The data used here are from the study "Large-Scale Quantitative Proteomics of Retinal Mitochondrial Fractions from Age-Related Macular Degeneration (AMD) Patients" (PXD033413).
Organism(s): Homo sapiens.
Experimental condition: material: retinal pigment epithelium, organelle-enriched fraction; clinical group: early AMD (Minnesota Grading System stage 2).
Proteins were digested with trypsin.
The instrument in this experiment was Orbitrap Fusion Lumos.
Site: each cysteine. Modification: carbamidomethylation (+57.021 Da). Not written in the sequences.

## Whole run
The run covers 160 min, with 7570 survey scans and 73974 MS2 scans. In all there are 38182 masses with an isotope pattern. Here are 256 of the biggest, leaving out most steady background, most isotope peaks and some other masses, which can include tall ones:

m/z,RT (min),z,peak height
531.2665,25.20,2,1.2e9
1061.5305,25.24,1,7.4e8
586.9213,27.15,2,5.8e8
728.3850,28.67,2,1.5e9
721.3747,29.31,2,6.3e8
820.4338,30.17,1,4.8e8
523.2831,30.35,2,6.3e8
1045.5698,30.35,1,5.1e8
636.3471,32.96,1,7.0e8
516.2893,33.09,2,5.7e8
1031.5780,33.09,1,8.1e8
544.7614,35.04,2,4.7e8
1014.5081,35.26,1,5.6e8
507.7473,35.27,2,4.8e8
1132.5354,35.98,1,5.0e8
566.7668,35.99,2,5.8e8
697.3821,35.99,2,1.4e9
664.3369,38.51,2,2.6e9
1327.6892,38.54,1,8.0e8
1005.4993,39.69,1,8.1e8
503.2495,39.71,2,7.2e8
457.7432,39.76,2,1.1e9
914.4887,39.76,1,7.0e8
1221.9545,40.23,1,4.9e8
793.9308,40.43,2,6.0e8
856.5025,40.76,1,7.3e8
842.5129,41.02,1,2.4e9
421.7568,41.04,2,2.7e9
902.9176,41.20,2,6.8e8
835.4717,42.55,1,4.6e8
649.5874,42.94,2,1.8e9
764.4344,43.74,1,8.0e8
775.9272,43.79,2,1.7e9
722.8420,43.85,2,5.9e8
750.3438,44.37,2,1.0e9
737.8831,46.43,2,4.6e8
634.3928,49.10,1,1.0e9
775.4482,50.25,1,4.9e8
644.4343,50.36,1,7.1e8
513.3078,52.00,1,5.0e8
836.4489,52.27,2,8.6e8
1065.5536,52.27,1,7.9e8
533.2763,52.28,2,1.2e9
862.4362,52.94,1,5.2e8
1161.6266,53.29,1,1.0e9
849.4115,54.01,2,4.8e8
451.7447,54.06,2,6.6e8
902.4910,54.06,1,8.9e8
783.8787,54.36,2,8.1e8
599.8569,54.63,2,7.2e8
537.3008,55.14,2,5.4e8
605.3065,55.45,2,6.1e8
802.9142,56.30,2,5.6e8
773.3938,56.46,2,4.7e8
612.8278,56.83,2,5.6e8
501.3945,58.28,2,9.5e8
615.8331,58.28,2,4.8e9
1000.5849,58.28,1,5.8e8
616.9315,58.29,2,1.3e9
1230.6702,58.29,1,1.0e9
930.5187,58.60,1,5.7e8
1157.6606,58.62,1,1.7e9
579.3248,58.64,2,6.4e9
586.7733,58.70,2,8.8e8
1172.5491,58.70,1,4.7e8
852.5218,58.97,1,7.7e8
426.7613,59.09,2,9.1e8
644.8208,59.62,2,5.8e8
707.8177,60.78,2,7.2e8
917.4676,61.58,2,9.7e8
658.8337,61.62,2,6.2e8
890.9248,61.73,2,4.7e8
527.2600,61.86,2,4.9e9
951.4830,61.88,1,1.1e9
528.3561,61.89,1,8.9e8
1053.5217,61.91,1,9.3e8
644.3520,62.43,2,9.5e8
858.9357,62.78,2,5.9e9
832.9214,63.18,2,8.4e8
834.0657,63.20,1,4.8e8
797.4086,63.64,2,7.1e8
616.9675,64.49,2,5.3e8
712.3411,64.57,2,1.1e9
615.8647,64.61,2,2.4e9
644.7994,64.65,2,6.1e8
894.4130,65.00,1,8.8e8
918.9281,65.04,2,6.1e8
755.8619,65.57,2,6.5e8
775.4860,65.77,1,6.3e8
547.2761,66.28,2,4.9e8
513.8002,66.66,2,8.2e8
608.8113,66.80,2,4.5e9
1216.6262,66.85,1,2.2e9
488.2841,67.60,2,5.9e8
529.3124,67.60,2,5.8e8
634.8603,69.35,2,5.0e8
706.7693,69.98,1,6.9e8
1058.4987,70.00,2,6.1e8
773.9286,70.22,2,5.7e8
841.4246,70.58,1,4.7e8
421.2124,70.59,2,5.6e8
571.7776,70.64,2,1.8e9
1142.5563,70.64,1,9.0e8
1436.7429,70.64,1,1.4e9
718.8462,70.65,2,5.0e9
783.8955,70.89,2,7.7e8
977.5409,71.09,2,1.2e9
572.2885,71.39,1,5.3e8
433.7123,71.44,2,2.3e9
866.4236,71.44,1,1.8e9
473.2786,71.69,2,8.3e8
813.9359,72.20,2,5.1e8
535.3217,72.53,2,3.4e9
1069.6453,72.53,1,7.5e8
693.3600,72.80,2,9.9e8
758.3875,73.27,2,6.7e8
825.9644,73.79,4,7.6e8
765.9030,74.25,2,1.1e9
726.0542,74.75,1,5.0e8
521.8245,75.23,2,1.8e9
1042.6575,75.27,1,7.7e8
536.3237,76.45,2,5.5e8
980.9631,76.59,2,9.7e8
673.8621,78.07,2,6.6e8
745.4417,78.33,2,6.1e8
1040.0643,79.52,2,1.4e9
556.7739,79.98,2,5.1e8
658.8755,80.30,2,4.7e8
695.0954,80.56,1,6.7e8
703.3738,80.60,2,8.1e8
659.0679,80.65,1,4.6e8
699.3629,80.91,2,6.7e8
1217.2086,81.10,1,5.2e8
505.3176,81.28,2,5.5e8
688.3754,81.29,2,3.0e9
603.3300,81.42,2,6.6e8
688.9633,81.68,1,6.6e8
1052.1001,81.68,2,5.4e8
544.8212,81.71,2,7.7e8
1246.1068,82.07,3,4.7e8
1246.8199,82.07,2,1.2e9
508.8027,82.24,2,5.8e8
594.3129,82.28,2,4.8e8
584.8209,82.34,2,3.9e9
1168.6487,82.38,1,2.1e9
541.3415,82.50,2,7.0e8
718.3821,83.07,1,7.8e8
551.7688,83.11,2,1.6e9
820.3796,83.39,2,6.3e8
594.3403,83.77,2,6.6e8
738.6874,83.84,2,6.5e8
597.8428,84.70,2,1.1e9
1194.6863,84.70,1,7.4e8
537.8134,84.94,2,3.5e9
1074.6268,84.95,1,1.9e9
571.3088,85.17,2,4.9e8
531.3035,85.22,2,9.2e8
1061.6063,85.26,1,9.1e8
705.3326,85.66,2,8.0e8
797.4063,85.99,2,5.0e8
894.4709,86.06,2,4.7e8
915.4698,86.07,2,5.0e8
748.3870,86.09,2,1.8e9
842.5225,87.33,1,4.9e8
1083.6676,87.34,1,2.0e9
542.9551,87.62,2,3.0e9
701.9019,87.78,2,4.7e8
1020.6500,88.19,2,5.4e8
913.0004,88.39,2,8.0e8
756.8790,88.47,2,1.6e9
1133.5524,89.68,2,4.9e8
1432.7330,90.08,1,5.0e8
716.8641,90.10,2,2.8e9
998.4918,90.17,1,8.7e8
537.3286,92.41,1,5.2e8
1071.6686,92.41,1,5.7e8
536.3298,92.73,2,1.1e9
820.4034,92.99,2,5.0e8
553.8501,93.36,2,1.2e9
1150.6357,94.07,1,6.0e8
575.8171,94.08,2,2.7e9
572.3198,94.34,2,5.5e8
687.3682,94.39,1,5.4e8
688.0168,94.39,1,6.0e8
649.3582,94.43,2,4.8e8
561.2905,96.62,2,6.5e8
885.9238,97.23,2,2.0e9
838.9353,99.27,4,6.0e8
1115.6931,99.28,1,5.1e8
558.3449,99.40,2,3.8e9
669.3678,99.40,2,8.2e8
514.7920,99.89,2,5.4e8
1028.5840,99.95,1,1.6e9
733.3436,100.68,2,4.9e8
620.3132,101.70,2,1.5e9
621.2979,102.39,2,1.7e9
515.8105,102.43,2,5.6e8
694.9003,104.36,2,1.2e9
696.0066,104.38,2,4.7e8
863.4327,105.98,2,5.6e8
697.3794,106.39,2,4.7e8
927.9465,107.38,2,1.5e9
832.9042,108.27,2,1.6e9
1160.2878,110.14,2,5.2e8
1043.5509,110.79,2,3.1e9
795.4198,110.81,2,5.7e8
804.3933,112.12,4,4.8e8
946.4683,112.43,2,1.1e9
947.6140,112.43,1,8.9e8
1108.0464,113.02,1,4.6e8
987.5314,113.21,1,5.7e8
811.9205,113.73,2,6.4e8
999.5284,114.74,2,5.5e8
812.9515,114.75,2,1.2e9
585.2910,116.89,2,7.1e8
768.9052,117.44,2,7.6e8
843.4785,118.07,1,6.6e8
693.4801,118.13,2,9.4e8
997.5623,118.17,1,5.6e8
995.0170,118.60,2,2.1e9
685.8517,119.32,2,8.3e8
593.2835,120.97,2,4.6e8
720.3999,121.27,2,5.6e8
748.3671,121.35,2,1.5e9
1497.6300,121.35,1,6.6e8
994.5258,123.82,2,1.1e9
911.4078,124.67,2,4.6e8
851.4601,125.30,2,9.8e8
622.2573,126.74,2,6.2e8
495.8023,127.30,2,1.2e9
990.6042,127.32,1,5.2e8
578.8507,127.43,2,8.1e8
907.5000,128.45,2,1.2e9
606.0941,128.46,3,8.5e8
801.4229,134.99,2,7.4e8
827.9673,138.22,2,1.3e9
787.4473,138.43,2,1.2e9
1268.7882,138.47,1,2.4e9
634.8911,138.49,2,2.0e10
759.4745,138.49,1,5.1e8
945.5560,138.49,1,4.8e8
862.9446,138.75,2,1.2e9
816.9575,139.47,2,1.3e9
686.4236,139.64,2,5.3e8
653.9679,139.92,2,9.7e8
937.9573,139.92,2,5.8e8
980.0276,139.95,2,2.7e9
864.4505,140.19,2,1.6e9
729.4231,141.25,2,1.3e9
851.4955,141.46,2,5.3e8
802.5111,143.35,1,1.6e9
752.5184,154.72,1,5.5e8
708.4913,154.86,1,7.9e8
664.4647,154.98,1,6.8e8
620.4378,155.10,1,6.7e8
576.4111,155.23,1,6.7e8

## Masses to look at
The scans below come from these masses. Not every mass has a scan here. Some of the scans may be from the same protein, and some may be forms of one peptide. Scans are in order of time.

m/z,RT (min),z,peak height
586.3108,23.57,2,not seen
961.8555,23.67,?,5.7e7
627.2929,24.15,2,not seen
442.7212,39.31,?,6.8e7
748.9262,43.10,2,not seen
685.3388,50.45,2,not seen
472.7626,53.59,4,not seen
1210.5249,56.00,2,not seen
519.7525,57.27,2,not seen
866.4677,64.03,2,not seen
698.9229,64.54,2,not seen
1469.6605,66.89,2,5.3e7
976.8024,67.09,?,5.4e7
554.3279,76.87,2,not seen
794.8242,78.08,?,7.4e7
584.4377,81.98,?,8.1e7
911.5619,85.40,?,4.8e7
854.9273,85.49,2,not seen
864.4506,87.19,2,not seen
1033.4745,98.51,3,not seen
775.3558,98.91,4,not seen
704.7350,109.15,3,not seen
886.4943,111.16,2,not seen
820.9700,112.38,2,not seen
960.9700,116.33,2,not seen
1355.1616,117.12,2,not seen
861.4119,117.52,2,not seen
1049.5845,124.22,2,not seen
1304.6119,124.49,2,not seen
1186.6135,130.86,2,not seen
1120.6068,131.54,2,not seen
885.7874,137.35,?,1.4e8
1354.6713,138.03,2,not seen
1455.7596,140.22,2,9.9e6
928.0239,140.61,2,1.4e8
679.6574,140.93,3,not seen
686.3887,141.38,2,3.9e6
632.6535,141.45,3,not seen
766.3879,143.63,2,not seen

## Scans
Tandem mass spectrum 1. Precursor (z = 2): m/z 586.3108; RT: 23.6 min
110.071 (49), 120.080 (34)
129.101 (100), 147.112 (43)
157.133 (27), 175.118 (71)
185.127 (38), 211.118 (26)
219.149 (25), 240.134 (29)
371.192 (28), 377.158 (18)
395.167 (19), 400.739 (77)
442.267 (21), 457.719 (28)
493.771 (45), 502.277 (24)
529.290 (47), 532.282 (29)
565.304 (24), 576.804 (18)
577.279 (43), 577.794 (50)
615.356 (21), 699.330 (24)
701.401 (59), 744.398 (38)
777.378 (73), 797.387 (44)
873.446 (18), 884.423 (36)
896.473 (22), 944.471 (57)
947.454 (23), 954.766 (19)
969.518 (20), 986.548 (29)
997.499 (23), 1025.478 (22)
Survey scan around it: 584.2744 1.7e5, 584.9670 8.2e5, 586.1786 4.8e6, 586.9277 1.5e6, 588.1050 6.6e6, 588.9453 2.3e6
Candidate peptides:
- ARAEEAAGQLR (secure)
Fragment matches:
175.118: y1
211.118: b2-NH3
577.794: prec-NH3(2+)
615.356: y6
699.330: b7
744.398: y7
873.446: y8
884.423: b9
944.471: y9
997.499: b10

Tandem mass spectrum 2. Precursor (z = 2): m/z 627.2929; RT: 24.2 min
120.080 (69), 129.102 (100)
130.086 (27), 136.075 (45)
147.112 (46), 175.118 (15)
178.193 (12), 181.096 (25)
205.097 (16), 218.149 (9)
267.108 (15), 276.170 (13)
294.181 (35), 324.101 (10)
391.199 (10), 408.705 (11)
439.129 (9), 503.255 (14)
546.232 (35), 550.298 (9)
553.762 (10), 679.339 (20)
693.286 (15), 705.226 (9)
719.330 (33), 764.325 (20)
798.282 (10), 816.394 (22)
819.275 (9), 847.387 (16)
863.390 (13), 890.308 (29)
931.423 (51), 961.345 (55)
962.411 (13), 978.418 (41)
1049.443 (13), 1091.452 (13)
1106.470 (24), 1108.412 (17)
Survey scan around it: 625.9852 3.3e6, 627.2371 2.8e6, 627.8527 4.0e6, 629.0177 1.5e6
Candidate peptides:
- FKDVAGCEEAK (secure)
Fragment matches:
120.080: F immonium
129.102: y1-H2O
130.086: y1-NH3
147.112: y1
218.149: y2
276.170: b2
391.199: b3
553.762: y10(2+)
693.286: y6
764.325: y7
863.390: y8
978.418: y9
Likely also present: YCDHENAAFK [z=2] - y2 294.181, b2 324.101, b3 439.129, y5 550.298, y6 679.339, b5 705.226, y7 816.394, b6 819.275, b7 890.308, y8 931.423, b8 961.345, y9 1091.452, b9 1108.412

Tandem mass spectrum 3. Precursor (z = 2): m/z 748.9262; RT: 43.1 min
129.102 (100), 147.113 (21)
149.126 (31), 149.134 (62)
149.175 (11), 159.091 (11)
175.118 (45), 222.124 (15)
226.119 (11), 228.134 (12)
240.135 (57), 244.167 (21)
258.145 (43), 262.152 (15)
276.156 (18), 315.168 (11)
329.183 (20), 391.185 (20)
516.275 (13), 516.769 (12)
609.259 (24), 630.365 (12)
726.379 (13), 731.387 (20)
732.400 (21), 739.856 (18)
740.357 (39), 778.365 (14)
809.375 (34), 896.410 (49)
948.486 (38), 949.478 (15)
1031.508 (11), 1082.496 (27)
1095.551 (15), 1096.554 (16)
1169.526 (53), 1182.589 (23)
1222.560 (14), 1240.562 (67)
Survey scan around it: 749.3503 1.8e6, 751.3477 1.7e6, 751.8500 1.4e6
Candidate peptides: no peptide assigned

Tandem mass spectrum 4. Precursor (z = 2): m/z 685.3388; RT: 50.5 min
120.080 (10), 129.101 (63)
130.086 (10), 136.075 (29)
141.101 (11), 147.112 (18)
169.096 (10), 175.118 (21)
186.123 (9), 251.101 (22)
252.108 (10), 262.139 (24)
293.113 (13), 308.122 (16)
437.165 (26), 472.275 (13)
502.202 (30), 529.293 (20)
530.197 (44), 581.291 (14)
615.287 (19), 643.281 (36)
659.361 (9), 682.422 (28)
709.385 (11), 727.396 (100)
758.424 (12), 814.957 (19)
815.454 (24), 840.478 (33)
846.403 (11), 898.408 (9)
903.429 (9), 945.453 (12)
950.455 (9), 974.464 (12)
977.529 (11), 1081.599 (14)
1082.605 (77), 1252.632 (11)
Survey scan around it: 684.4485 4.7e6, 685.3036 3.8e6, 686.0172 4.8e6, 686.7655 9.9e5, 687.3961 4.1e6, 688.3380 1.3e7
Candidate peptides:
- DYNHLPTGPLDK (secure)
Fragment matches:
129.101: y1-H2O
130.086: y1-NH3
136.075: Y immonium
147.112: y1
251.101: a2
252.108: internal NH
262.139: y2
472.275: y4
502.202: a4
529.293: y5
530.197: b4
581.291: internal PTGPLD
615.287: a5
643.281: b5
709.385: y7-H2O
727.396: y7
840.478: y8
898.408: b8
977.529: y9

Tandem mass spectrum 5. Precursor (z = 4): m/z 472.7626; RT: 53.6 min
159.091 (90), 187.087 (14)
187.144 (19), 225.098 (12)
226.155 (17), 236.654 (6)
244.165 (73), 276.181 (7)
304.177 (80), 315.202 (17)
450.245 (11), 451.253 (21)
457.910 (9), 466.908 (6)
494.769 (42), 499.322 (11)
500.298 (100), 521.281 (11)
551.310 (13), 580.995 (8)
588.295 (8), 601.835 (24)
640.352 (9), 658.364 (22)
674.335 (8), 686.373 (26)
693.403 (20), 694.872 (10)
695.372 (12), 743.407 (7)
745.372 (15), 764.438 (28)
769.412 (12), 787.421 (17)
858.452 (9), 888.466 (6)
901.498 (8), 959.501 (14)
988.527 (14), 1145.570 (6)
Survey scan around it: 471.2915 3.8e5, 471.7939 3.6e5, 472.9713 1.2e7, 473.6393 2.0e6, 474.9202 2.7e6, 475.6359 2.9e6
Candidate peptides:
- RFPVWTISHAGHALAPK (secure)
Fragment matches:
159.091: W immonium
225.098: internal SH
226.155: y2-H2O
244.165: y2
276.181: a2
304.177: b2
315.202: y3
451.253: y9(2+)
494.769: y10(2+)
499.322: y5
500.298: b4
551.310: y11(2+)
601.835: y12(2+)
686.373: b5
693.403: y7
694.872: y13(2+)
695.372: y13(2+) 13C
764.438: y8
769.412: b6-H2O
787.421: b6
901.498: y9
988.527: y10

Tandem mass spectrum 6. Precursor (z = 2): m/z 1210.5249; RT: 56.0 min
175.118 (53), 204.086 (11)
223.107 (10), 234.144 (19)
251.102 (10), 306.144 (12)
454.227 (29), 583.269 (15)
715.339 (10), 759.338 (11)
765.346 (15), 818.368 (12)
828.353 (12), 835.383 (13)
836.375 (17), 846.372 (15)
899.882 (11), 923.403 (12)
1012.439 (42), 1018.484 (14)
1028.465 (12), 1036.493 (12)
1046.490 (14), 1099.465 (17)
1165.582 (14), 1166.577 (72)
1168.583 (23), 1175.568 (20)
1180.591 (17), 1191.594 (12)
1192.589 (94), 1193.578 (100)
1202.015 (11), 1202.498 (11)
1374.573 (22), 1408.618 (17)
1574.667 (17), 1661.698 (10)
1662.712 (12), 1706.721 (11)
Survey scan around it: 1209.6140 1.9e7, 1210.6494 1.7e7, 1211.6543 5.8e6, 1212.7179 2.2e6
Candidate peptides:
- SYIGSNHSSLGSMSPSNMEGYSK (secure)
Fragment matches:
223.107: a2
234.144: y2
251.102: b2
454.227: y4
583.269: y5
759.338: b7
828.353: y7
846.372: b8
899.882: y17(2+)
1012.439: y9
1018.484: a10
1028.465: b10-H2O
1046.490: b10
1099.465: y10
1202.015: prec-NH3(2+)
1374.573: y13
1408.618: b14
1574.667: y15
1661.698: y16
1662.712: y16 13C
1706.721: b17

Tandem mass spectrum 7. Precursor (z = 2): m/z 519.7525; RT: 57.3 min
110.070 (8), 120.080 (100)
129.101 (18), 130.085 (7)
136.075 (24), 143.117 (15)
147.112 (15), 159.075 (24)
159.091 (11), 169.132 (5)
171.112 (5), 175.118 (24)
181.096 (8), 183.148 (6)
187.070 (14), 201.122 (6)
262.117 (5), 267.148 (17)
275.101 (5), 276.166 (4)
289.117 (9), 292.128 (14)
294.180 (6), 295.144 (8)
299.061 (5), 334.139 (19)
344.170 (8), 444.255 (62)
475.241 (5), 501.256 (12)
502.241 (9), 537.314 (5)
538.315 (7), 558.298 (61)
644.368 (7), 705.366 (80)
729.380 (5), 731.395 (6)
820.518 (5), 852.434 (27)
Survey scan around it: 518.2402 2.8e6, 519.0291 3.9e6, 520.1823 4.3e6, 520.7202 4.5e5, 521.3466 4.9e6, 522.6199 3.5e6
Candidate peptides:
- DAFFNPATR (secure)
Fragment matches:
120.080: F immonium
159.075: a2
175.118: y1
187.070: b2
262.117: internal FN
267.148: internal FF-CO
276.166: y2
295.144: internal FF
334.139: b3
444.255: y4
558.298: y5
705.366: y6
852.434: y7

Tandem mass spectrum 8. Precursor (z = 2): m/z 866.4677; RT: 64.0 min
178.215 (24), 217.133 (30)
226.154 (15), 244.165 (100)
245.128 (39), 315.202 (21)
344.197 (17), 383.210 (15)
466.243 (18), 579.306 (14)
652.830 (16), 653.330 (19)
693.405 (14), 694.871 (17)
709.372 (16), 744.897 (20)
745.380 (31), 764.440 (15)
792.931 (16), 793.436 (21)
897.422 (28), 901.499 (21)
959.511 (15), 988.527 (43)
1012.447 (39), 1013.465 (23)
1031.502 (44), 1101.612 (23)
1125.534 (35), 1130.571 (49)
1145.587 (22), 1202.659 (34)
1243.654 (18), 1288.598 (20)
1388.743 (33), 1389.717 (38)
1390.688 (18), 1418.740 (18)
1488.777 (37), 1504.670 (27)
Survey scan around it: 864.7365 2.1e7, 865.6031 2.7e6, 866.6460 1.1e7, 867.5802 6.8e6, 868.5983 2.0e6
Relative to scan 5, this peptide measures about 156.10 Da lighter. The peaks in common include scan 5's y2, y3, y7, y8, y9, y10 and y13(2+). Moved by the same mass: scan 5's b4 to 344.197 (b3 here).
Candidate peptides:
- FPVWTISHAGHALAPK (secure)
Fragment matches:
217.133: a2
226.154: y2-H2O
244.165: y2
245.128: b2
315.202: y3
344.197: b3
383.210: internal PVW
652.830: b12(2+)
653.330: b12(2+) 13C
693.405: y7
694.871: y13(2+)
709.372: b13(2+)
744.897: b14(2+)
764.440: y8
792.931: y15(2+)
793.436: y15(2+) 13C
901.499: y9
988.527: y10
1101.612: y11
1202.659: y12
1388.743: y13
1488.777: b14

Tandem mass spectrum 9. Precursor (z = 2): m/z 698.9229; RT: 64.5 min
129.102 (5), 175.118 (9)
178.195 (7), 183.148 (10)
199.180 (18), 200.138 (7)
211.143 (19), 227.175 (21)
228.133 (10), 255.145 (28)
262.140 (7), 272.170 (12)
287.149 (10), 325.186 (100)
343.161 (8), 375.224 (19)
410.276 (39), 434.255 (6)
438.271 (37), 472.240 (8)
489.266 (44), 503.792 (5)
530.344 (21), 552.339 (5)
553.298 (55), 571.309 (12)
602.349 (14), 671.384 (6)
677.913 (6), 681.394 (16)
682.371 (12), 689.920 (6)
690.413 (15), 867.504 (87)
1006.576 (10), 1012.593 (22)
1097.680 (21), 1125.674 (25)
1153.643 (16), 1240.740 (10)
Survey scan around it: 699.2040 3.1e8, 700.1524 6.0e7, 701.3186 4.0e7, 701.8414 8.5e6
Candidate peptides:
- ILFRPVASQLPR (secure)
Fragment matches:
175.118: y1
199.180: a2
227.175: b2
255.145: y2-NH3
272.170: y2
434.255: y8(2+)
503.792: y9-NH3(2+)
530.344: b4
671.384: y6
689.920: prec-H2O(2+)
690.413: prec-NH3(2+)
867.504: y8
1006.576: y9-NH3
1012.593: b9
1097.680: a10
1125.674: b10
1153.643: y10-NH3

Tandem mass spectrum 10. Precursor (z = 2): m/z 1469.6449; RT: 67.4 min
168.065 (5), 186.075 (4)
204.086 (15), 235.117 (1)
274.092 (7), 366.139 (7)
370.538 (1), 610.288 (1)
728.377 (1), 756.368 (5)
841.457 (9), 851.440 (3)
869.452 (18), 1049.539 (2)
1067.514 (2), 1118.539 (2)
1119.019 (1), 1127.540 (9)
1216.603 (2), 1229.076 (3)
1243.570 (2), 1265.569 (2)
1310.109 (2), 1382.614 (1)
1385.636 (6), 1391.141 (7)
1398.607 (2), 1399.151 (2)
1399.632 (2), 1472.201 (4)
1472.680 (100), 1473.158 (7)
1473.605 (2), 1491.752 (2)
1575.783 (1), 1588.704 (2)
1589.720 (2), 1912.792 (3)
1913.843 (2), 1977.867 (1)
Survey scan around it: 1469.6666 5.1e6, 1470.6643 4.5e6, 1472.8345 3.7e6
Candidate peptides: none found

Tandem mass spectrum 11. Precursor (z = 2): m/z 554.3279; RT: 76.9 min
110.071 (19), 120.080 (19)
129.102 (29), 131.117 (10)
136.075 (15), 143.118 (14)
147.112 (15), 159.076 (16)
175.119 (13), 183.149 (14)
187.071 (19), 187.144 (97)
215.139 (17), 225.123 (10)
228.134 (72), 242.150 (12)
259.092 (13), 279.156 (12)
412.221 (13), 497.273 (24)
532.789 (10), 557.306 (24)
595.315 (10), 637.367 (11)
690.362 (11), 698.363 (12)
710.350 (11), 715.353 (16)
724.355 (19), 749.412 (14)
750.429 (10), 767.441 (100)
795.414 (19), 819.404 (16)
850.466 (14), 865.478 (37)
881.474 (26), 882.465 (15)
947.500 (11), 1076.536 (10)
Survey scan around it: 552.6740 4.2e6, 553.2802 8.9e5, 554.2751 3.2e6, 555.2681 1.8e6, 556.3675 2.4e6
Candidate peptides:
- LNIPLPPTSR (probable)
Fragment matches:
175.119: y1
228.134: b2
279.156: y5(2+)
557.306: y5
767.441: y7

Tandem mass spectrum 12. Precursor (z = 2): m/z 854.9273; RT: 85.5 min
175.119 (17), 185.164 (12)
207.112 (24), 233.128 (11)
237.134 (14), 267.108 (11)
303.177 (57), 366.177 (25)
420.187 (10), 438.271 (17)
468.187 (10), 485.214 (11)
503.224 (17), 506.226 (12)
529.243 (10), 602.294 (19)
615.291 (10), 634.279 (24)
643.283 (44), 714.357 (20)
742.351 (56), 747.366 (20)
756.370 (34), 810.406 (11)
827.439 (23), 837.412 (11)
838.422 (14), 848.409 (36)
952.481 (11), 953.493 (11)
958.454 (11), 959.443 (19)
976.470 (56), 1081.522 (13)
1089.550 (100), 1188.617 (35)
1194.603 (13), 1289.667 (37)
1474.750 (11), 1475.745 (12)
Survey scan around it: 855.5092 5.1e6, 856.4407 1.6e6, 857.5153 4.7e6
Candidate peptides:
- SFGGATVIQTLSEDQR (secure)
Fragment matches:
175.119: y1
207.112: a2
303.177: y2
420.187: b5
503.224: b6-H2O
602.294: b7-H2O
634.279: y5
747.366: y6
848.409: y7
958.454: y8-H2O
959.443: y8-NH3
976.470: y8
1089.550: y9
1188.617: y10
1289.667: y11
1474.750: y14
1475.745: y14 13C

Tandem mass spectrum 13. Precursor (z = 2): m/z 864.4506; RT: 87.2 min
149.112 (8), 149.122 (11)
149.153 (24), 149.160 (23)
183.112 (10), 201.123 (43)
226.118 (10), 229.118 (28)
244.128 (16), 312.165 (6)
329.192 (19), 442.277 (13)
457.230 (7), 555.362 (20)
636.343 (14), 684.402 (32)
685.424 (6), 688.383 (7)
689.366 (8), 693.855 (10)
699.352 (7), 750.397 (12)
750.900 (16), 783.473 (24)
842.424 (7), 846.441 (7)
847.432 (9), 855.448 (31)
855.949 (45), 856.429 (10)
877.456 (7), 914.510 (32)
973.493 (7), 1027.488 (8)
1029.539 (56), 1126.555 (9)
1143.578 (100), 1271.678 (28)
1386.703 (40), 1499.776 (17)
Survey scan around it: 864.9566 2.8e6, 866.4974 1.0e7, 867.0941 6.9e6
Candidate peptides:
- EVLDKNDMVELLGPR (secure)
Fragment matches:
201.123: a2
229.118: b2
244.128: internal DK
312.165: y3-NH3
329.192: y3
442.277: y4
457.230: b4
555.362: y5
636.343: y11(2+)
684.402: y6
693.855: y12(2+)
750.397: y13(2+)
750.900: y13(2+) 13C
783.473: y7
855.448: prec-H2O(2+)
855.949: prec-H2O(2+) 13C
914.510: y8
1029.539: y9
1126.555: y10-NH3
1143.578: y10
1271.678: y11
1386.703: y12
1499.776: y13

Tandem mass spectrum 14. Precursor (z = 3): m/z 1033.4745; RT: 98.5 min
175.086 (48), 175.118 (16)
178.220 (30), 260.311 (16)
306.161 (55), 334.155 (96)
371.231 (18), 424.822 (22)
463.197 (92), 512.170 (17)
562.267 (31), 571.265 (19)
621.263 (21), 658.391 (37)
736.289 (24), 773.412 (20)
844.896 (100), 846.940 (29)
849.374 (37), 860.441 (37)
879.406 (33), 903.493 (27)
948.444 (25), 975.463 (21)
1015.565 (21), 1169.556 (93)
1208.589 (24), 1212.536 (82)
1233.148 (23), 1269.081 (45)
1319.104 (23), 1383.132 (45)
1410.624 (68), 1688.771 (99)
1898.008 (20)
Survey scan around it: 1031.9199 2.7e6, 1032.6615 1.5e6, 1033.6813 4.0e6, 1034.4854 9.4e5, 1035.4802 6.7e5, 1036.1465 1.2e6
Candidate peptides:
- FWEVISDEHGID[Dehydrated]PTGTYHGDSDLQLER (outside chance)
- FWEVISD[Dehydrated]EHGIDPTGTYHGDSDLQLER (outside chance)
The peaks do not settle the modification site.
Fragment matches (best match):
175.118: y1
306.161: a2
334.155: b2
463.197: b3
562.267: b4
658.391: y5
773.412: y6
844.896: y15(2+)
860.441: y7
879.406: y24(3+)
975.463: y8
1169.556: y10
1212.536: y22(2+)
1269.081: y23(2+)
1383.132: y25(2+)
1410.624: b12
1688.771: y15

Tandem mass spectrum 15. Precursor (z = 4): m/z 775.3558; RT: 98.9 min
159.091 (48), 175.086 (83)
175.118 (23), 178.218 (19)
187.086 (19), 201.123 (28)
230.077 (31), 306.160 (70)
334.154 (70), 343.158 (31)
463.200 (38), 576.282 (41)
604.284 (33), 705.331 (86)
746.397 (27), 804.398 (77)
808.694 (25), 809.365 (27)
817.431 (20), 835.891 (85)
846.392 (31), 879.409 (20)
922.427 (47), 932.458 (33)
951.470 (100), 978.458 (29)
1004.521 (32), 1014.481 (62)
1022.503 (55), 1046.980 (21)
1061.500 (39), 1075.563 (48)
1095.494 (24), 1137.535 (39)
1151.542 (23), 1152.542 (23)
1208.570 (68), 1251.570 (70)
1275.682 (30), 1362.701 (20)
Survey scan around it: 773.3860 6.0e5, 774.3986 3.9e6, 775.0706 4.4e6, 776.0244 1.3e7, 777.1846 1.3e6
Candidate peptides:
- FWEVISDEHGIDPTGTYHGD[Dehydrated]SDLQLER (outside chance)
- FWEVISDEHGIDPTGTYHGDSD[Dehydrated]LQLER (outside chance)
The peaks do not settle the modification site.
Fragment matches (best match):
159.091: W immonium
175.118: y1
306.160: a2
334.154: b2
463.200: b3
808.694: y22(3+)
835.891: y15(2+)
846.392: y23(3+)
879.409: y24(3+)
922.427: y25(3+)
978.458: y18(2+)
1014.481: y9
1046.980: y19(2+)
1151.542: y10
1152.542: y10 13C

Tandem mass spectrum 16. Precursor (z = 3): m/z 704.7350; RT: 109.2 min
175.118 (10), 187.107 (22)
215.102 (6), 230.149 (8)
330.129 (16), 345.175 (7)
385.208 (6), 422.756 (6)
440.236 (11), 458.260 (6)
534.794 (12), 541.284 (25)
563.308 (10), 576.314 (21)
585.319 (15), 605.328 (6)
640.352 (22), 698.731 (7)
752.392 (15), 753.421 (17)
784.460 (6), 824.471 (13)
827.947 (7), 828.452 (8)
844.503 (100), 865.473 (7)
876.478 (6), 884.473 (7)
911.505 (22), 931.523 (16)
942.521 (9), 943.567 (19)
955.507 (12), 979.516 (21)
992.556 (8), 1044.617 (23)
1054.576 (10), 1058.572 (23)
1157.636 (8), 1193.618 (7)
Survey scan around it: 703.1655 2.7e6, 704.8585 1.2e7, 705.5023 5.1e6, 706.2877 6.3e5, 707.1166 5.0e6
Candidate peptides:
- KTLQALEFHTVPFQLLAR (probable)
Fragment matches:
175.118: y1
230.149: b2
422.756: y7(2+)
534.794: b9(2+)
576.314: b10-H2O(2+)
585.319: b10(2+)
698.731: prec-H2O(3+)
784.460: b7
844.503: y7
876.478: y15-H2O(2+)
931.523: b8
943.567: y8
992.556: y17(2+)
1044.617: y9
Likely also present: TKDLPVTEAVFSALVTGHAR [z=3] - b3 345.175, y4 440.236, b4 458.260, y5 541.284, y6 640.352, y8 824.471, b8 884.473, y9 911.505, b9 955.507, b10 1054.576, y10 1058.572, y11 1157.636

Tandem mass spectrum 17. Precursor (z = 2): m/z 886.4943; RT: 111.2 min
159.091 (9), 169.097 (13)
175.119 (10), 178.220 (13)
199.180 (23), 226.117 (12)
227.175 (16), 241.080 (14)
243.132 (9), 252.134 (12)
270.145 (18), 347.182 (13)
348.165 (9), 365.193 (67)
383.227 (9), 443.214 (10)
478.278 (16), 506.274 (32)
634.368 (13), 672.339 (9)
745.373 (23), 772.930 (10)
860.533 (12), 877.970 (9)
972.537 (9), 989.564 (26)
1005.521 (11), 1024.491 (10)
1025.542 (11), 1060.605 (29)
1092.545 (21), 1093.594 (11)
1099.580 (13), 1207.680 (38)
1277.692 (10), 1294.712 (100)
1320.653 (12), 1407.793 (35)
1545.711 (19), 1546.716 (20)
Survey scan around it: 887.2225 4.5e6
Candidate peptides:
- LNHLSFAELLKPFSR (secure)
Fragment matches:
175.119: y1
199.180: internal LL-CO
227.175: internal LL
243.132: internal EL
347.182: b3-H2O
348.165: b3-NH3
365.193: b3
478.278: b4
506.274: y4
634.368: y5
772.930: y13(2+)
860.533: y7
877.970: prec-NH3(2+)
972.537: y8-NH3
989.564: y8
1025.542: b9
1060.605: y9
1207.680: y10
1277.692: y11-NH3
1294.712: y11
1407.793: y12

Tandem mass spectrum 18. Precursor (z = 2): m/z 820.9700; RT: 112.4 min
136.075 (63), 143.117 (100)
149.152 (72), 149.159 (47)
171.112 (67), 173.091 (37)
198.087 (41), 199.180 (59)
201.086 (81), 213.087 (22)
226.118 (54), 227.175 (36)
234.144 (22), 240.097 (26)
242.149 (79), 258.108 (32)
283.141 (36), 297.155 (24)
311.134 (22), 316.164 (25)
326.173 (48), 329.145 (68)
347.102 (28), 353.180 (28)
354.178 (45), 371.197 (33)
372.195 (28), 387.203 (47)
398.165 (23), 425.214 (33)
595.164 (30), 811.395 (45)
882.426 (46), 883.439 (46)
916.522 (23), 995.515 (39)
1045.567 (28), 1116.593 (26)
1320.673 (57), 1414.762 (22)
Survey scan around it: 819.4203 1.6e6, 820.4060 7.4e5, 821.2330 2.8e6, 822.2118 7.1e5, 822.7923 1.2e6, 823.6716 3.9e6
Candidate peptides:
- LIANLAEHILFTASK (probable)
Fragment matches:
199.180: a2
227.175: b2
234.144: y2
916.522: y8
1045.567: y9
1116.593: y10
1414.762: y13
Likely also present: GVYPDLLATSGDYLR [z=2] - y7 811.395, y8 882.426, y9 995.515, y12 1320.673

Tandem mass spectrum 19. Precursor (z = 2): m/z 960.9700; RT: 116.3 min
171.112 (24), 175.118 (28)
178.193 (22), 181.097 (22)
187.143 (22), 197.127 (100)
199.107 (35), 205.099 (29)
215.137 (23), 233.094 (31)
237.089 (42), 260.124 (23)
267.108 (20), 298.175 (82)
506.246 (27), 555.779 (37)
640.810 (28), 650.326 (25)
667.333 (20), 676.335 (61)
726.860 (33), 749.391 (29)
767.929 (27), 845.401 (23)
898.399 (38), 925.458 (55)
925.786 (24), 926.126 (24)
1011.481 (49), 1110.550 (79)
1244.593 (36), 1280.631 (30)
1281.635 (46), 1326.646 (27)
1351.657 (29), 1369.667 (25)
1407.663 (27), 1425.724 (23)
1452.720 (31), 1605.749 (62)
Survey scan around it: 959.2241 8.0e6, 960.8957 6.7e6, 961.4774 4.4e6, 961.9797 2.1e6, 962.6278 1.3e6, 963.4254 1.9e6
Candidate peptides:
- LTTPTYGDLNHLVSATMS (probable)
Fragment matches:
187.143: a2
197.127: b2-H2O
215.137: b2
237.089: y2
260.124: internal SAT
298.175: b3-H2O
845.401: y16-NH3(2+)
1244.593: y12
1326.646: b12
1407.663: y13
1425.724: b13
1605.749: y15

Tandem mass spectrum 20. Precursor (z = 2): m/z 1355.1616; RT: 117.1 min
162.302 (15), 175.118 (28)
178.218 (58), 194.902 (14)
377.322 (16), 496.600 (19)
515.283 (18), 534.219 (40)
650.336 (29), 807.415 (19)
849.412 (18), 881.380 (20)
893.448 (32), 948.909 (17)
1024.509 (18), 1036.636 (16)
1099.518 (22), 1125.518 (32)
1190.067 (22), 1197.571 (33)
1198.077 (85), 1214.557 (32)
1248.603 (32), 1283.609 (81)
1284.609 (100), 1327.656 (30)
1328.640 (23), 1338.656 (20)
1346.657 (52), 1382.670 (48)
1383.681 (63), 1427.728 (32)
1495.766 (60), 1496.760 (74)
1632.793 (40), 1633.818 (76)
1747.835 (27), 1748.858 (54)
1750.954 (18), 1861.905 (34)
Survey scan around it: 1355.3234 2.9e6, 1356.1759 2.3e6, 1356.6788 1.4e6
Candidate peptides:
- LTTPTYGDLN[Deamidated]HLVSATMSGVTTCLR (probable)
Fragment matches:
175.118: y1
534.219: internal PTYGD
650.336: y5
849.412: b8
893.448: y8
1024.509: y9
1125.518: y10
1197.571: y22(2+)
1198.077: y22(2+) 13C
1214.557: b11
1283.609: y12
1284.609: y12 13C
1327.656: b12
1346.657: prec-NH3(2+)
1382.670: y13
1383.681: y13 13C
1495.766: y14
1496.760: y14 13C
1632.793: y15
1747.835: y16

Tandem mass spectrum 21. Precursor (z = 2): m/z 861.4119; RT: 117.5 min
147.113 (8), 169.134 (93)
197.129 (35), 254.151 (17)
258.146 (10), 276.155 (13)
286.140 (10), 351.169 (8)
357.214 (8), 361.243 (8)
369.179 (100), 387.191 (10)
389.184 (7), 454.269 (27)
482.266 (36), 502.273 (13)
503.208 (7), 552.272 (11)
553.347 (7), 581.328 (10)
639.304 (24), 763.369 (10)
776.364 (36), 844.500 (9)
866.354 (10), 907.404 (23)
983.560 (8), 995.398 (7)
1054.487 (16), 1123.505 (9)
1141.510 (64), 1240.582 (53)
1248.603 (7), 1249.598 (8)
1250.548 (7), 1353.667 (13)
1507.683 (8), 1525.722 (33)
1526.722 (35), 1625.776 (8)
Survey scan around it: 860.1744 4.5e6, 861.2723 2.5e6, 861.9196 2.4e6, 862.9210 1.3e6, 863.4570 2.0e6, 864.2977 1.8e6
Candidate peptides:
- PVGDIVSFMHSFEEK (secure)
Fragment matches:
147.113: y1
169.134: a2
197.129: b2
254.151: b3
258.146: y2-H2O
276.155: y2
286.140: internal GDI
351.169: b4-H2O
369.179: b4
387.191: y3-H2O
454.269: a5
482.266: b5
503.208: internal SFMH
552.272: y4
581.328: b6
639.304: y5
763.369: y13(2+)
776.364: y6
907.404: y7
1054.487: y8
1123.505: y9-H2O
1141.510: y9
1240.582: y10
1353.667: y11
1507.683: y13-H2O
1525.722: y13
1526.722: y13 13C

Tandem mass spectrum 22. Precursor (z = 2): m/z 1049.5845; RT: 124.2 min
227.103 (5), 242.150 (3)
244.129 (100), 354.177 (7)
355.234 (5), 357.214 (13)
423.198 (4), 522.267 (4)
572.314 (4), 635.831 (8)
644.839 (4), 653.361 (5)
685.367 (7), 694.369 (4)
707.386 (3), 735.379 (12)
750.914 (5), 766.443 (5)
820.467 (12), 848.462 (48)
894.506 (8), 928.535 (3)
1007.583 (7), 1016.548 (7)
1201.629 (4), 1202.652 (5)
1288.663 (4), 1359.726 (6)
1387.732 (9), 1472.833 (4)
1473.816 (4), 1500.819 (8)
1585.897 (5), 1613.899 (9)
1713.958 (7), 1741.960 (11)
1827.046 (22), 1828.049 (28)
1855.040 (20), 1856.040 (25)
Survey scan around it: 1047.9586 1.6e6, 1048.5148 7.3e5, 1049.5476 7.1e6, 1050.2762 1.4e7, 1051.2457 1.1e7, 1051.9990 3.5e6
Candidate peptides:
- SRNITYLPAGQSVLLQLPQ (probable)
Fragment matches:
227.103: y2-NH3
242.150: internal LQ
244.129: y2
354.177: internal PAGQ
355.234: internal LLQ
357.214: y3
572.314: b5
635.831: b12-H2O(2+)
644.839: b12(2+)
685.367: b13-H2O(2+)
694.369: b13(2+)
707.386: a6
735.379: b6
750.914: b14(2+)
820.467: a7
848.462: b7
1007.583: y9-H2O
1016.548: b9
1201.629: b11
1288.663: b12
1387.732: b13
1500.819: b14
1585.897: a15
1613.899: b15
1713.958: a16
1741.960: b16
1827.046: a17
1828.049: a17 13C
1855.040: b17
1856.040: b17 13C

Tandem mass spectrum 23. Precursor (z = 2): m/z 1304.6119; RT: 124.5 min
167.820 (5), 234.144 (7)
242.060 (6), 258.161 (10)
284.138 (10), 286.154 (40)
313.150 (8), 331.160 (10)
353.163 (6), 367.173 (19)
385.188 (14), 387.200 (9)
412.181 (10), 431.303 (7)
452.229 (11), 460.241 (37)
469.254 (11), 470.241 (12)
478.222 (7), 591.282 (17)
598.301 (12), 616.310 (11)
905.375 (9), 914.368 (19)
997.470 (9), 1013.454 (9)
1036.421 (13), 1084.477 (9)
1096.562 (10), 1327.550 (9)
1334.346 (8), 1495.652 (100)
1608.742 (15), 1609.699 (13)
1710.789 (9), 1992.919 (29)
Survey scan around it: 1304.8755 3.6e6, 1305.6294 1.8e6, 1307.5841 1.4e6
Candidate peptides:
- VWTTQPWTIPANEAVCYMPESK (secure)
Fragment matches:
234.144: y2
258.161: a2
284.138: internal PW
286.154: b2
313.150: internal TTQ-H2O
331.160: internal TTQ
367.173: internal PWT-H2O
385.188: internal PWT
387.200: b3
412.181: internal PANE
460.241: y4
470.241: b4-H2O
591.282: y5
598.301: b5-H2O
616.310: b5
914.368: y7
1013.454: y8
1084.477: y9
1096.562: b9-NH3
1327.550: y11
1495.652: y13
1608.742: y14
1992.919: y17

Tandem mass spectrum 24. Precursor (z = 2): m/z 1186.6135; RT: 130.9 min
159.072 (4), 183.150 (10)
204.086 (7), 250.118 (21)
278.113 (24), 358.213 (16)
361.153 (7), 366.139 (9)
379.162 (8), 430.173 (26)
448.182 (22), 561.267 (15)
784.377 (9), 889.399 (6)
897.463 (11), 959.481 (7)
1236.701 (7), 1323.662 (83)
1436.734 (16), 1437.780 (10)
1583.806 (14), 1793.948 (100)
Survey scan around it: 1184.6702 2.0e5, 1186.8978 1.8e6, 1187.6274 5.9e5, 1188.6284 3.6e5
Candidate peptides:
- NYTSIPIFLPEVTIGAHQTDR (probable)
Fragment matches:
250.118: a2
278.113: b2
358.213: internal PIF
361.153: b3-H2O
379.162: b3
448.182: b4-H2O
561.267: b5-H2O
784.377: y7
897.463: y8
1323.662: y12
1436.734: y13
1583.806: y14
1793.948: y16

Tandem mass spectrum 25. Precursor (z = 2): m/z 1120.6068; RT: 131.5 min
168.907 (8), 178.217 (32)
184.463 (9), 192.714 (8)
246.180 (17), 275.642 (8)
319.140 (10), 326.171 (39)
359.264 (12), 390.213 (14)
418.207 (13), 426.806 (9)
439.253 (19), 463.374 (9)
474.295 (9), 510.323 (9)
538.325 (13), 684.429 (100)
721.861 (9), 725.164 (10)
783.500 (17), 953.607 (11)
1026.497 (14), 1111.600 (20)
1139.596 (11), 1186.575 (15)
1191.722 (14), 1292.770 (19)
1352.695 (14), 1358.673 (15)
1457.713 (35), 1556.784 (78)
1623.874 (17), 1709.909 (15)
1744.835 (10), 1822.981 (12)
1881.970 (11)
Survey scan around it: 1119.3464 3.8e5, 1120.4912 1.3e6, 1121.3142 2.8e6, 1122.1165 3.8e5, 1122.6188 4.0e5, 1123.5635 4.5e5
Candidate peptides:
- GFGGVLSCGLTHTAVVPLDLVK (secure)
Fragment matches:
246.180: y2
319.140: b4
326.171: internal PLD
359.264: y3
390.213: a5
418.207: b5
439.253: internal PLDL
474.295: y4
538.325: internal PLDLV
684.429: y6
783.500: y7
953.607: y9
1111.600: prec-H2O(2+)
1186.575: b12
1191.722: y11
1292.770: y12
1358.673: b14
1457.713: b15
1556.784: b16
1709.909: y16
1822.981: y17
1881.970: b19

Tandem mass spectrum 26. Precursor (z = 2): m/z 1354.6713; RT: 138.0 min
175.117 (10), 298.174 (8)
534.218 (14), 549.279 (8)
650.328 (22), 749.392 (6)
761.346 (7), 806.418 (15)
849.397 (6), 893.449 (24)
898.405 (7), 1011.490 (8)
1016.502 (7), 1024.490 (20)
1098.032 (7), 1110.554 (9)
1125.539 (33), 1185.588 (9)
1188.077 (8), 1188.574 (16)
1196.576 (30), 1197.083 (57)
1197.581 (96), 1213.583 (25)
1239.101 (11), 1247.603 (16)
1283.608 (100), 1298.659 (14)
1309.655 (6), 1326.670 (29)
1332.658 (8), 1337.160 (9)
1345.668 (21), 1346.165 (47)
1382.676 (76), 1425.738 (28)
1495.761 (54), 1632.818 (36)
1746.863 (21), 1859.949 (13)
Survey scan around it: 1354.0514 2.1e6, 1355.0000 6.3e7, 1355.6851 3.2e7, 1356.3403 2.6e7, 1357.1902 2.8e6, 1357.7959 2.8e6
Compared with scan 20, the neutral mass is about 0.98 Da lighter. Shared peaks include that scan's y5, y8, y9, y10, y12, y13, y14 and y15. Moved by the same mass, divided by the ion's charge: scan 20's b11 to 1213.583, b12 to 1326.670, y16 to 1746.863, y22(2+) to 1197.083.
Candidate peptides:
- LTTPTYGDLNHLVSATMSGVTTCLR (secure)
Fragment matches:
175.117: y1
298.174: b3-H2O
534.218: internal PTYGD
549.279: y4
650.328: y5
749.392: y6
806.418: y7
849.397: b8
893.449: y8
1016.502: y19(2+)
1024.490: y9
1098.032: y20(2+)
1125.539: y10
1185.588: a11
1188.077: y22-H2O(2+)
1188.574: y22-NH3(2+)
1196.576: y11
1197.083: y22(2+)
1197.581: y22(2+) 13C
1213.583: b11
1239.101: y23-NH3(2+)
1247.603: y23(2+)
1283.608: y12
1326.670: b12
1345.668: prec-H2O(2+)
1346.165: prec-NH3(2+)
1382.676: y13
1425.738: b13
1495.761: y14
1632.818: y15
1746.863: y16
1859.949: y17

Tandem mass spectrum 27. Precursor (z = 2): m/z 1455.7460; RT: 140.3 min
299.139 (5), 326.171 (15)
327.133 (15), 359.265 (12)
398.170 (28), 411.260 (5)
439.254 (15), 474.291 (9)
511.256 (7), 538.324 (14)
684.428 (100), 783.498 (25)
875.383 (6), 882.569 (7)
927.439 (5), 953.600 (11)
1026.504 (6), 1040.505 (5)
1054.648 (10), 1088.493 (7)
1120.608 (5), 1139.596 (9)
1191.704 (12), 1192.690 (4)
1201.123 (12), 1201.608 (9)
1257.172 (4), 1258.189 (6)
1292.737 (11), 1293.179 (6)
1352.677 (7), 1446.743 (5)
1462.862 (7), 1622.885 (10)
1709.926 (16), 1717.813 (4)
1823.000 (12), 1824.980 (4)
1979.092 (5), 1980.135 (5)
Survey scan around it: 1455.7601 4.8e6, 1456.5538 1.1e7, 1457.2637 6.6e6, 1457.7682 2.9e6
Against scan 25, this peptide measures about 670.28 Da heavier. Recurring here: scan 25's y3, y4, y6, y7, y9, y11, y16 and y17. Shifted by that mass: scan 25's b5 to 1088.493 (b10 here).
Candidate peptides:
- YYALCGFGGVLSCGLTHTAVVPLDLVK (secure)
Fragment matches:
299.139: a2
326.171: internal PLD
327.133: b2
359.265: y3
398.170: b3
439.254: internal PLDL
474.291: y4
511.256: b4
538.324: internal PLDLV
684.428: y6
783.498: y7
875.383: b7
882.569: y8
953.600: y9
1054.648: y10
1088.493: b10
1120.608: y22(2+)
1191.704: y11
1257.172: y24(2+)
1292.737: y12
1446.743: prec-H2O(2+)
1462.862: y14
1622.885: y15
1709.926: y16
1823.000: y17
1979.092: y19

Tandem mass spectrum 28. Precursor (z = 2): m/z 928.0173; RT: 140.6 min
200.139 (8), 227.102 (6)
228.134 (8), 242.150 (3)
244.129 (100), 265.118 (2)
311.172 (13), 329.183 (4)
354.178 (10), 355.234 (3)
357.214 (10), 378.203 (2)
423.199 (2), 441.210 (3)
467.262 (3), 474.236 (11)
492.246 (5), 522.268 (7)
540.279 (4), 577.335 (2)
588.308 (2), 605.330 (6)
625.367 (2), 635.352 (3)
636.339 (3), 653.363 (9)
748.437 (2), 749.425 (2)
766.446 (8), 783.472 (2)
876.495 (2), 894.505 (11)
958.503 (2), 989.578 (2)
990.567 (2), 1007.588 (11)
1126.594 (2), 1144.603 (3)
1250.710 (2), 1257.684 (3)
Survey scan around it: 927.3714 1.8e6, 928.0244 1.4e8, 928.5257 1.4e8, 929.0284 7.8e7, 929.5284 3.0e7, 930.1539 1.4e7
Against scan 22, the neutral mass is about 243.13 Da lighter. Shared peaks include scan 22's y2 and y3. Shifted by that mass: that scan's b5 to 329.183 (b3 here), b6 to 492.246 (b4 here), b7 to 605.330 (b5 here), b11 to 958.503 (b9 here), b13 to 1144.603 (b11 here).
Candidate peptides:
- NITYLPAGQSVLLQLPQ (secure)
Fragment matches:
200.139: a2
227.102: y2-NH3
228.134: b2
242.150: internal LQ
244.129: y2
265.118: internal TY
311.172: b3-H2O
329.183: b3
354.178: internal PAGQ
355.234: internal LLQ
357.214: y3
378.203: internal ITY
441.210: internal PAGQS
467.262: y4-H2O
474.236: b4-H2O
492.246: b4
540.279: internal PAGQSV
577.335: a5
588.308: b5-NH3
605.330: b5
958.503: b9
1007.588: y9-H2O
1126.594: b11-H2O
1144.603: b11
1250.710: y12
1257.684: b12

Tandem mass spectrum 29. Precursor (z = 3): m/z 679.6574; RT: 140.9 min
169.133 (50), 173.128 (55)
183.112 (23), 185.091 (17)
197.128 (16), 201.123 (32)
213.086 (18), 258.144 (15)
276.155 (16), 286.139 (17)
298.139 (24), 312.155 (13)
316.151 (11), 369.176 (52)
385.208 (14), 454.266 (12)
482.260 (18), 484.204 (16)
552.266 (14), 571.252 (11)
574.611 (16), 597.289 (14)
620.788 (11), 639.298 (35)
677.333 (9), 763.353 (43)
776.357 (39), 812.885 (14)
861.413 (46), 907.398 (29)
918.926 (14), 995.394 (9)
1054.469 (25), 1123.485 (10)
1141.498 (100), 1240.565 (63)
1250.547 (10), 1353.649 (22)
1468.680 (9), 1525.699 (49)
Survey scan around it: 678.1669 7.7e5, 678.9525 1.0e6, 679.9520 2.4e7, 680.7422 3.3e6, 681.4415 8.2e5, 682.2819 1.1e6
Relative to scan 21, the neutral mass is about 315.14 Da heavier. Shared peaks include that scan's y6, y7, y8, y9, y10, y11, y13 and y13(2+).
Candidate peptides:
- VTDPVGDIVSFMHSFEEK (secure)
Fragment matches:
169.133: internal PV-CO
173.128: a2
183.112: b2-H2O
185.091: internal DP-CO
197.128: internal PV
201.123: b2
213.086: internal DP
258.144: y2-H2O
276.155: y2
286.139: internal GDI
298.139: b3-H2O
312.155: internal DPV
316.151: b3
369.176: internal DPVG
385.208: internal VGDI
482.260: internal PVGDI
552.266: y4
571.252: y9(2+)
574.611: y15(3+)
620.788: y10(2+)
639.298: y5
677.333: y11(2+)
763.353: y13(2+)
776.357: y6
812.885: y14(2+)
861.413: y15(2+)
907.398: y7
918.926: y16(2+)
1054.469: y8
1123.485: y9-H2O
1141.498: y9
1240.565: y10
1353.649: y11
1468.680: y12
1525.699: y13

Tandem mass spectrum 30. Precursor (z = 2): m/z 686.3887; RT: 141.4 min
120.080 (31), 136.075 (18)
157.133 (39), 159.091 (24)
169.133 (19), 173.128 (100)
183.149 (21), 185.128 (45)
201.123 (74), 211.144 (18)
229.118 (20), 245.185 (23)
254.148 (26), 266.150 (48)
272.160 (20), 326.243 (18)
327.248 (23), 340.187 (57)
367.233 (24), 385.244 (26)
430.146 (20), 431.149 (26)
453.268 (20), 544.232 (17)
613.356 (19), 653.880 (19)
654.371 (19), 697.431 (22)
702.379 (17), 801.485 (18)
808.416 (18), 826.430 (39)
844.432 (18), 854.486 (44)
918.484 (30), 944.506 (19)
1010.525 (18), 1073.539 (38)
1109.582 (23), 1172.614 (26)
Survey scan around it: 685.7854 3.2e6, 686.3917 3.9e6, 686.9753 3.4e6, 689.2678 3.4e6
Candidate peptides:
- LASLIDGSSPVSIL (probable)
Fragment matches:
157.133: a2
185.128: b2
245.185: y2
254.148: b3-H2O
272.160: b3
367.233: b4-H2O
385.244: b4
613.356: b6
826.430: b9-H2O
844.432: b9
1109.582: b12-H2O

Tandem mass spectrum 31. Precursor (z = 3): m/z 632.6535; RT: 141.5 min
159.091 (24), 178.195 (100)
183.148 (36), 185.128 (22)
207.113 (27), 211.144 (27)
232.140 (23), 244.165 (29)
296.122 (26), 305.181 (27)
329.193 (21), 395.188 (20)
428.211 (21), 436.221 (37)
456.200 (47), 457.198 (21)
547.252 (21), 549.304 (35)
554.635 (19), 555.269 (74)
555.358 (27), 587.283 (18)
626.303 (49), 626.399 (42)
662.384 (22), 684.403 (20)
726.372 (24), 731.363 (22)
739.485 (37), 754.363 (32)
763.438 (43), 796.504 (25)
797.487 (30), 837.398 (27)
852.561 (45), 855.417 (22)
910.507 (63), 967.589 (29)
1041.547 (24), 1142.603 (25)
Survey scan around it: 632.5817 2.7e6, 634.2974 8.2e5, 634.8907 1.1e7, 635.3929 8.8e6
Candidate peptides:
- HGFNVAQTMFTLLMTGK (secure)
Fragment matches:
305.181: y3
428.211: b8(2+)
436.221: y4
456.200: b4
549.304: y5
555.269: b5
626.303: b6
662.384: y6
726.372: a7
754.363: b7
763.438: y7
837.398: b8-H2O
855.417: b8
910.507: y8
1041.547: y9
1142.603: y10

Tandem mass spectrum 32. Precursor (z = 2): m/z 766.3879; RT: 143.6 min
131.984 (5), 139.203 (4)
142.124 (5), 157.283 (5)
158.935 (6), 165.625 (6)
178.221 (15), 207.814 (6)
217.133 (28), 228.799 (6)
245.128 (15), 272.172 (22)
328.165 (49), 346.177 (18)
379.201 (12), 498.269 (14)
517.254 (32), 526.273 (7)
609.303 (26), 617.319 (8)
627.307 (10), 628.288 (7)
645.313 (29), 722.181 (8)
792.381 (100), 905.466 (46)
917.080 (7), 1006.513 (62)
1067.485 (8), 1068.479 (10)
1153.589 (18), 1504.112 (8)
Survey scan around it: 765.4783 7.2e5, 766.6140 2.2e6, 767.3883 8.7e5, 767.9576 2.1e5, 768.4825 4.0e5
Candidate peptides:
- [Gln->pyro-Glu]-QGLPFTIFQGGMPR (secure)
Fragment matches:
217.133: internal PF-CO
245.128: internal PF
272.172: y2
328.165: internal PFT-H2O
346.177: internal PFT
379.201: b4
517.254: y5
609.303: b6-H2O
627.307: b6
628.288: y6-NH3
645.313: y6
792.381: y7
905.466: y8
1006.513: y9
1153.589: y10

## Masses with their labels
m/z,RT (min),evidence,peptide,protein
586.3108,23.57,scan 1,ARAEEAAGQLR,RDH14
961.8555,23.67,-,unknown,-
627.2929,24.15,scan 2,FKDVAGCEEAK,AFG3L2
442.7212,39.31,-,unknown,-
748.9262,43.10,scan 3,unknown,-
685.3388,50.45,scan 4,DYNHLPTGPLDK,DMAC2L
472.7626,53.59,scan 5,RFPVWTISHAGHALAPK,LDAH
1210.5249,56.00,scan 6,SYIGSNHSSLGSMSPSNMEGYSK,CXADR
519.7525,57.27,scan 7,DAFFNPATR,ANO6
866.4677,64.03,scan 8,FPVWTISHAGHALAPK,LDAH
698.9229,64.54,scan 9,ILFRPVASQLPR,PHB1
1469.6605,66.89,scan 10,unknown,-
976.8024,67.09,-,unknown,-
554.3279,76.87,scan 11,LNIPLPPTSR,ALG10
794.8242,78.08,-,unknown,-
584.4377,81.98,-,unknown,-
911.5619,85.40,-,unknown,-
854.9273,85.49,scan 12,SFGGATVIQTLSEDQR,PLA2G7
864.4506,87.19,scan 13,EVLDKNDMVELLGPR,AFG3L2
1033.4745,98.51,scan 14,FWEVISDEHGID[Dehydrated]PTGTYHGDSDLQLER (only a guess),"TUBB4B (or a close relative), if the peptide is right"
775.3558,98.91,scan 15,FWEVISDEHGIDPTGTYHGD[Dehydrated]SDLQLER (only a guess),"TUBB4B (or a close relative), if the peptide is right"
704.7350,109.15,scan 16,KTLQALEFHTVPFQLLAR,LGALS3BP
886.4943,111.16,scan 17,LNHLSFAELLKPFSR,TRAPPC8
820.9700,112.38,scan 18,LIANLAEHILFTASK,GPAM
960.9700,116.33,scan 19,LTTPTYGDLNHLVSATMS,TUBB4B (or a close relative)
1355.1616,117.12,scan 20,LTTPTYGDLN[Deamidated]HLVSATMSGVTTCLR,TUBB4B (or a close relative)
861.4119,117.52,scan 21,PVGDIVSFMHSFEEK,FAF2
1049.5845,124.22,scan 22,SRNITYLPAGQSVLLQLPQ,PHB1
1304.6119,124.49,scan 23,VWTTQPWTIPANEAVCYMPESK,IARS2
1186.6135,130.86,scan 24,NYTSIPIFLPEVTIGAHQTDR,NDUFA10
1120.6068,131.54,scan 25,GFGGVLSCGLTHTAVVPLDLVK,SLC25A3
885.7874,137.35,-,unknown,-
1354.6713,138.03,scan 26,LTTPTYGDLNHLVSATMSGVTTCLR,TUBB4B (or a close relative)
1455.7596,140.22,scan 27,YYALCGFGGVLSCGLTHTAVVPLDLVK,SLC25A3
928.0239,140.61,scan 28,NITYLPAGQSVLLQLPQ,PHB1
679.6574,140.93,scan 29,VTDPVGDIVSFMHSFEEK,FAF2
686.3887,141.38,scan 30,LASLIDGSSPVSIL,IARS2
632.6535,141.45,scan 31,HGFNVAQTMFTLLMTGK,PDE6B
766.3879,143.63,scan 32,[Gln->pyro-Glu]-QGLPFTIFQGGMPR,LLGL2

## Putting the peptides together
- Scans 2 and 13: 2 peptides of Mitochondrial inner membrane m-AAA protease component AFG3L2 (AFG3L2, Q9Y4W6). These scans cover residues 307-317 and 734-748 of its 797 residues.
- Scans 5 and 8: 2 peptides of Lipid droplet-associated hydrolase (LDAH, Q9H6V9). These scans cover residues 74-90 of its 325 residues.
- Scans 9, 22 and 28: 3 peptides of Prohibitin 1 (PHB1, P35232). These scans cover residues 94-105 and 254-272 of its 272 residues.
- Scans 19, 20 and 26: 2 peptides of Tubulin beta-4B chain (TUBB4B, P68371). These scans cover residues 217-241 of its 445 residues. Each could also come from a close relative. Scans 14 and 15 may belong here too.
- Scans 21 and 29: 2 peptides of FAS-associated factor 2 (FAF2, Q96CS3). These scans cover residues 129-146 of its 445 residues.
- Scans 23 and 30: 2 peptides of Isoleucine--tRNA ligase, mitochondrial (IARS2, Q9NSE4). These scans cover residues 282-317 of its 1012 residues.
- Scans 25 and 27: 2 peptides of Isoform B of Solute carrier family 25 member 3 (SLC25A3, Q00325-2). These scans cover residues 63-89 of its 361 residues.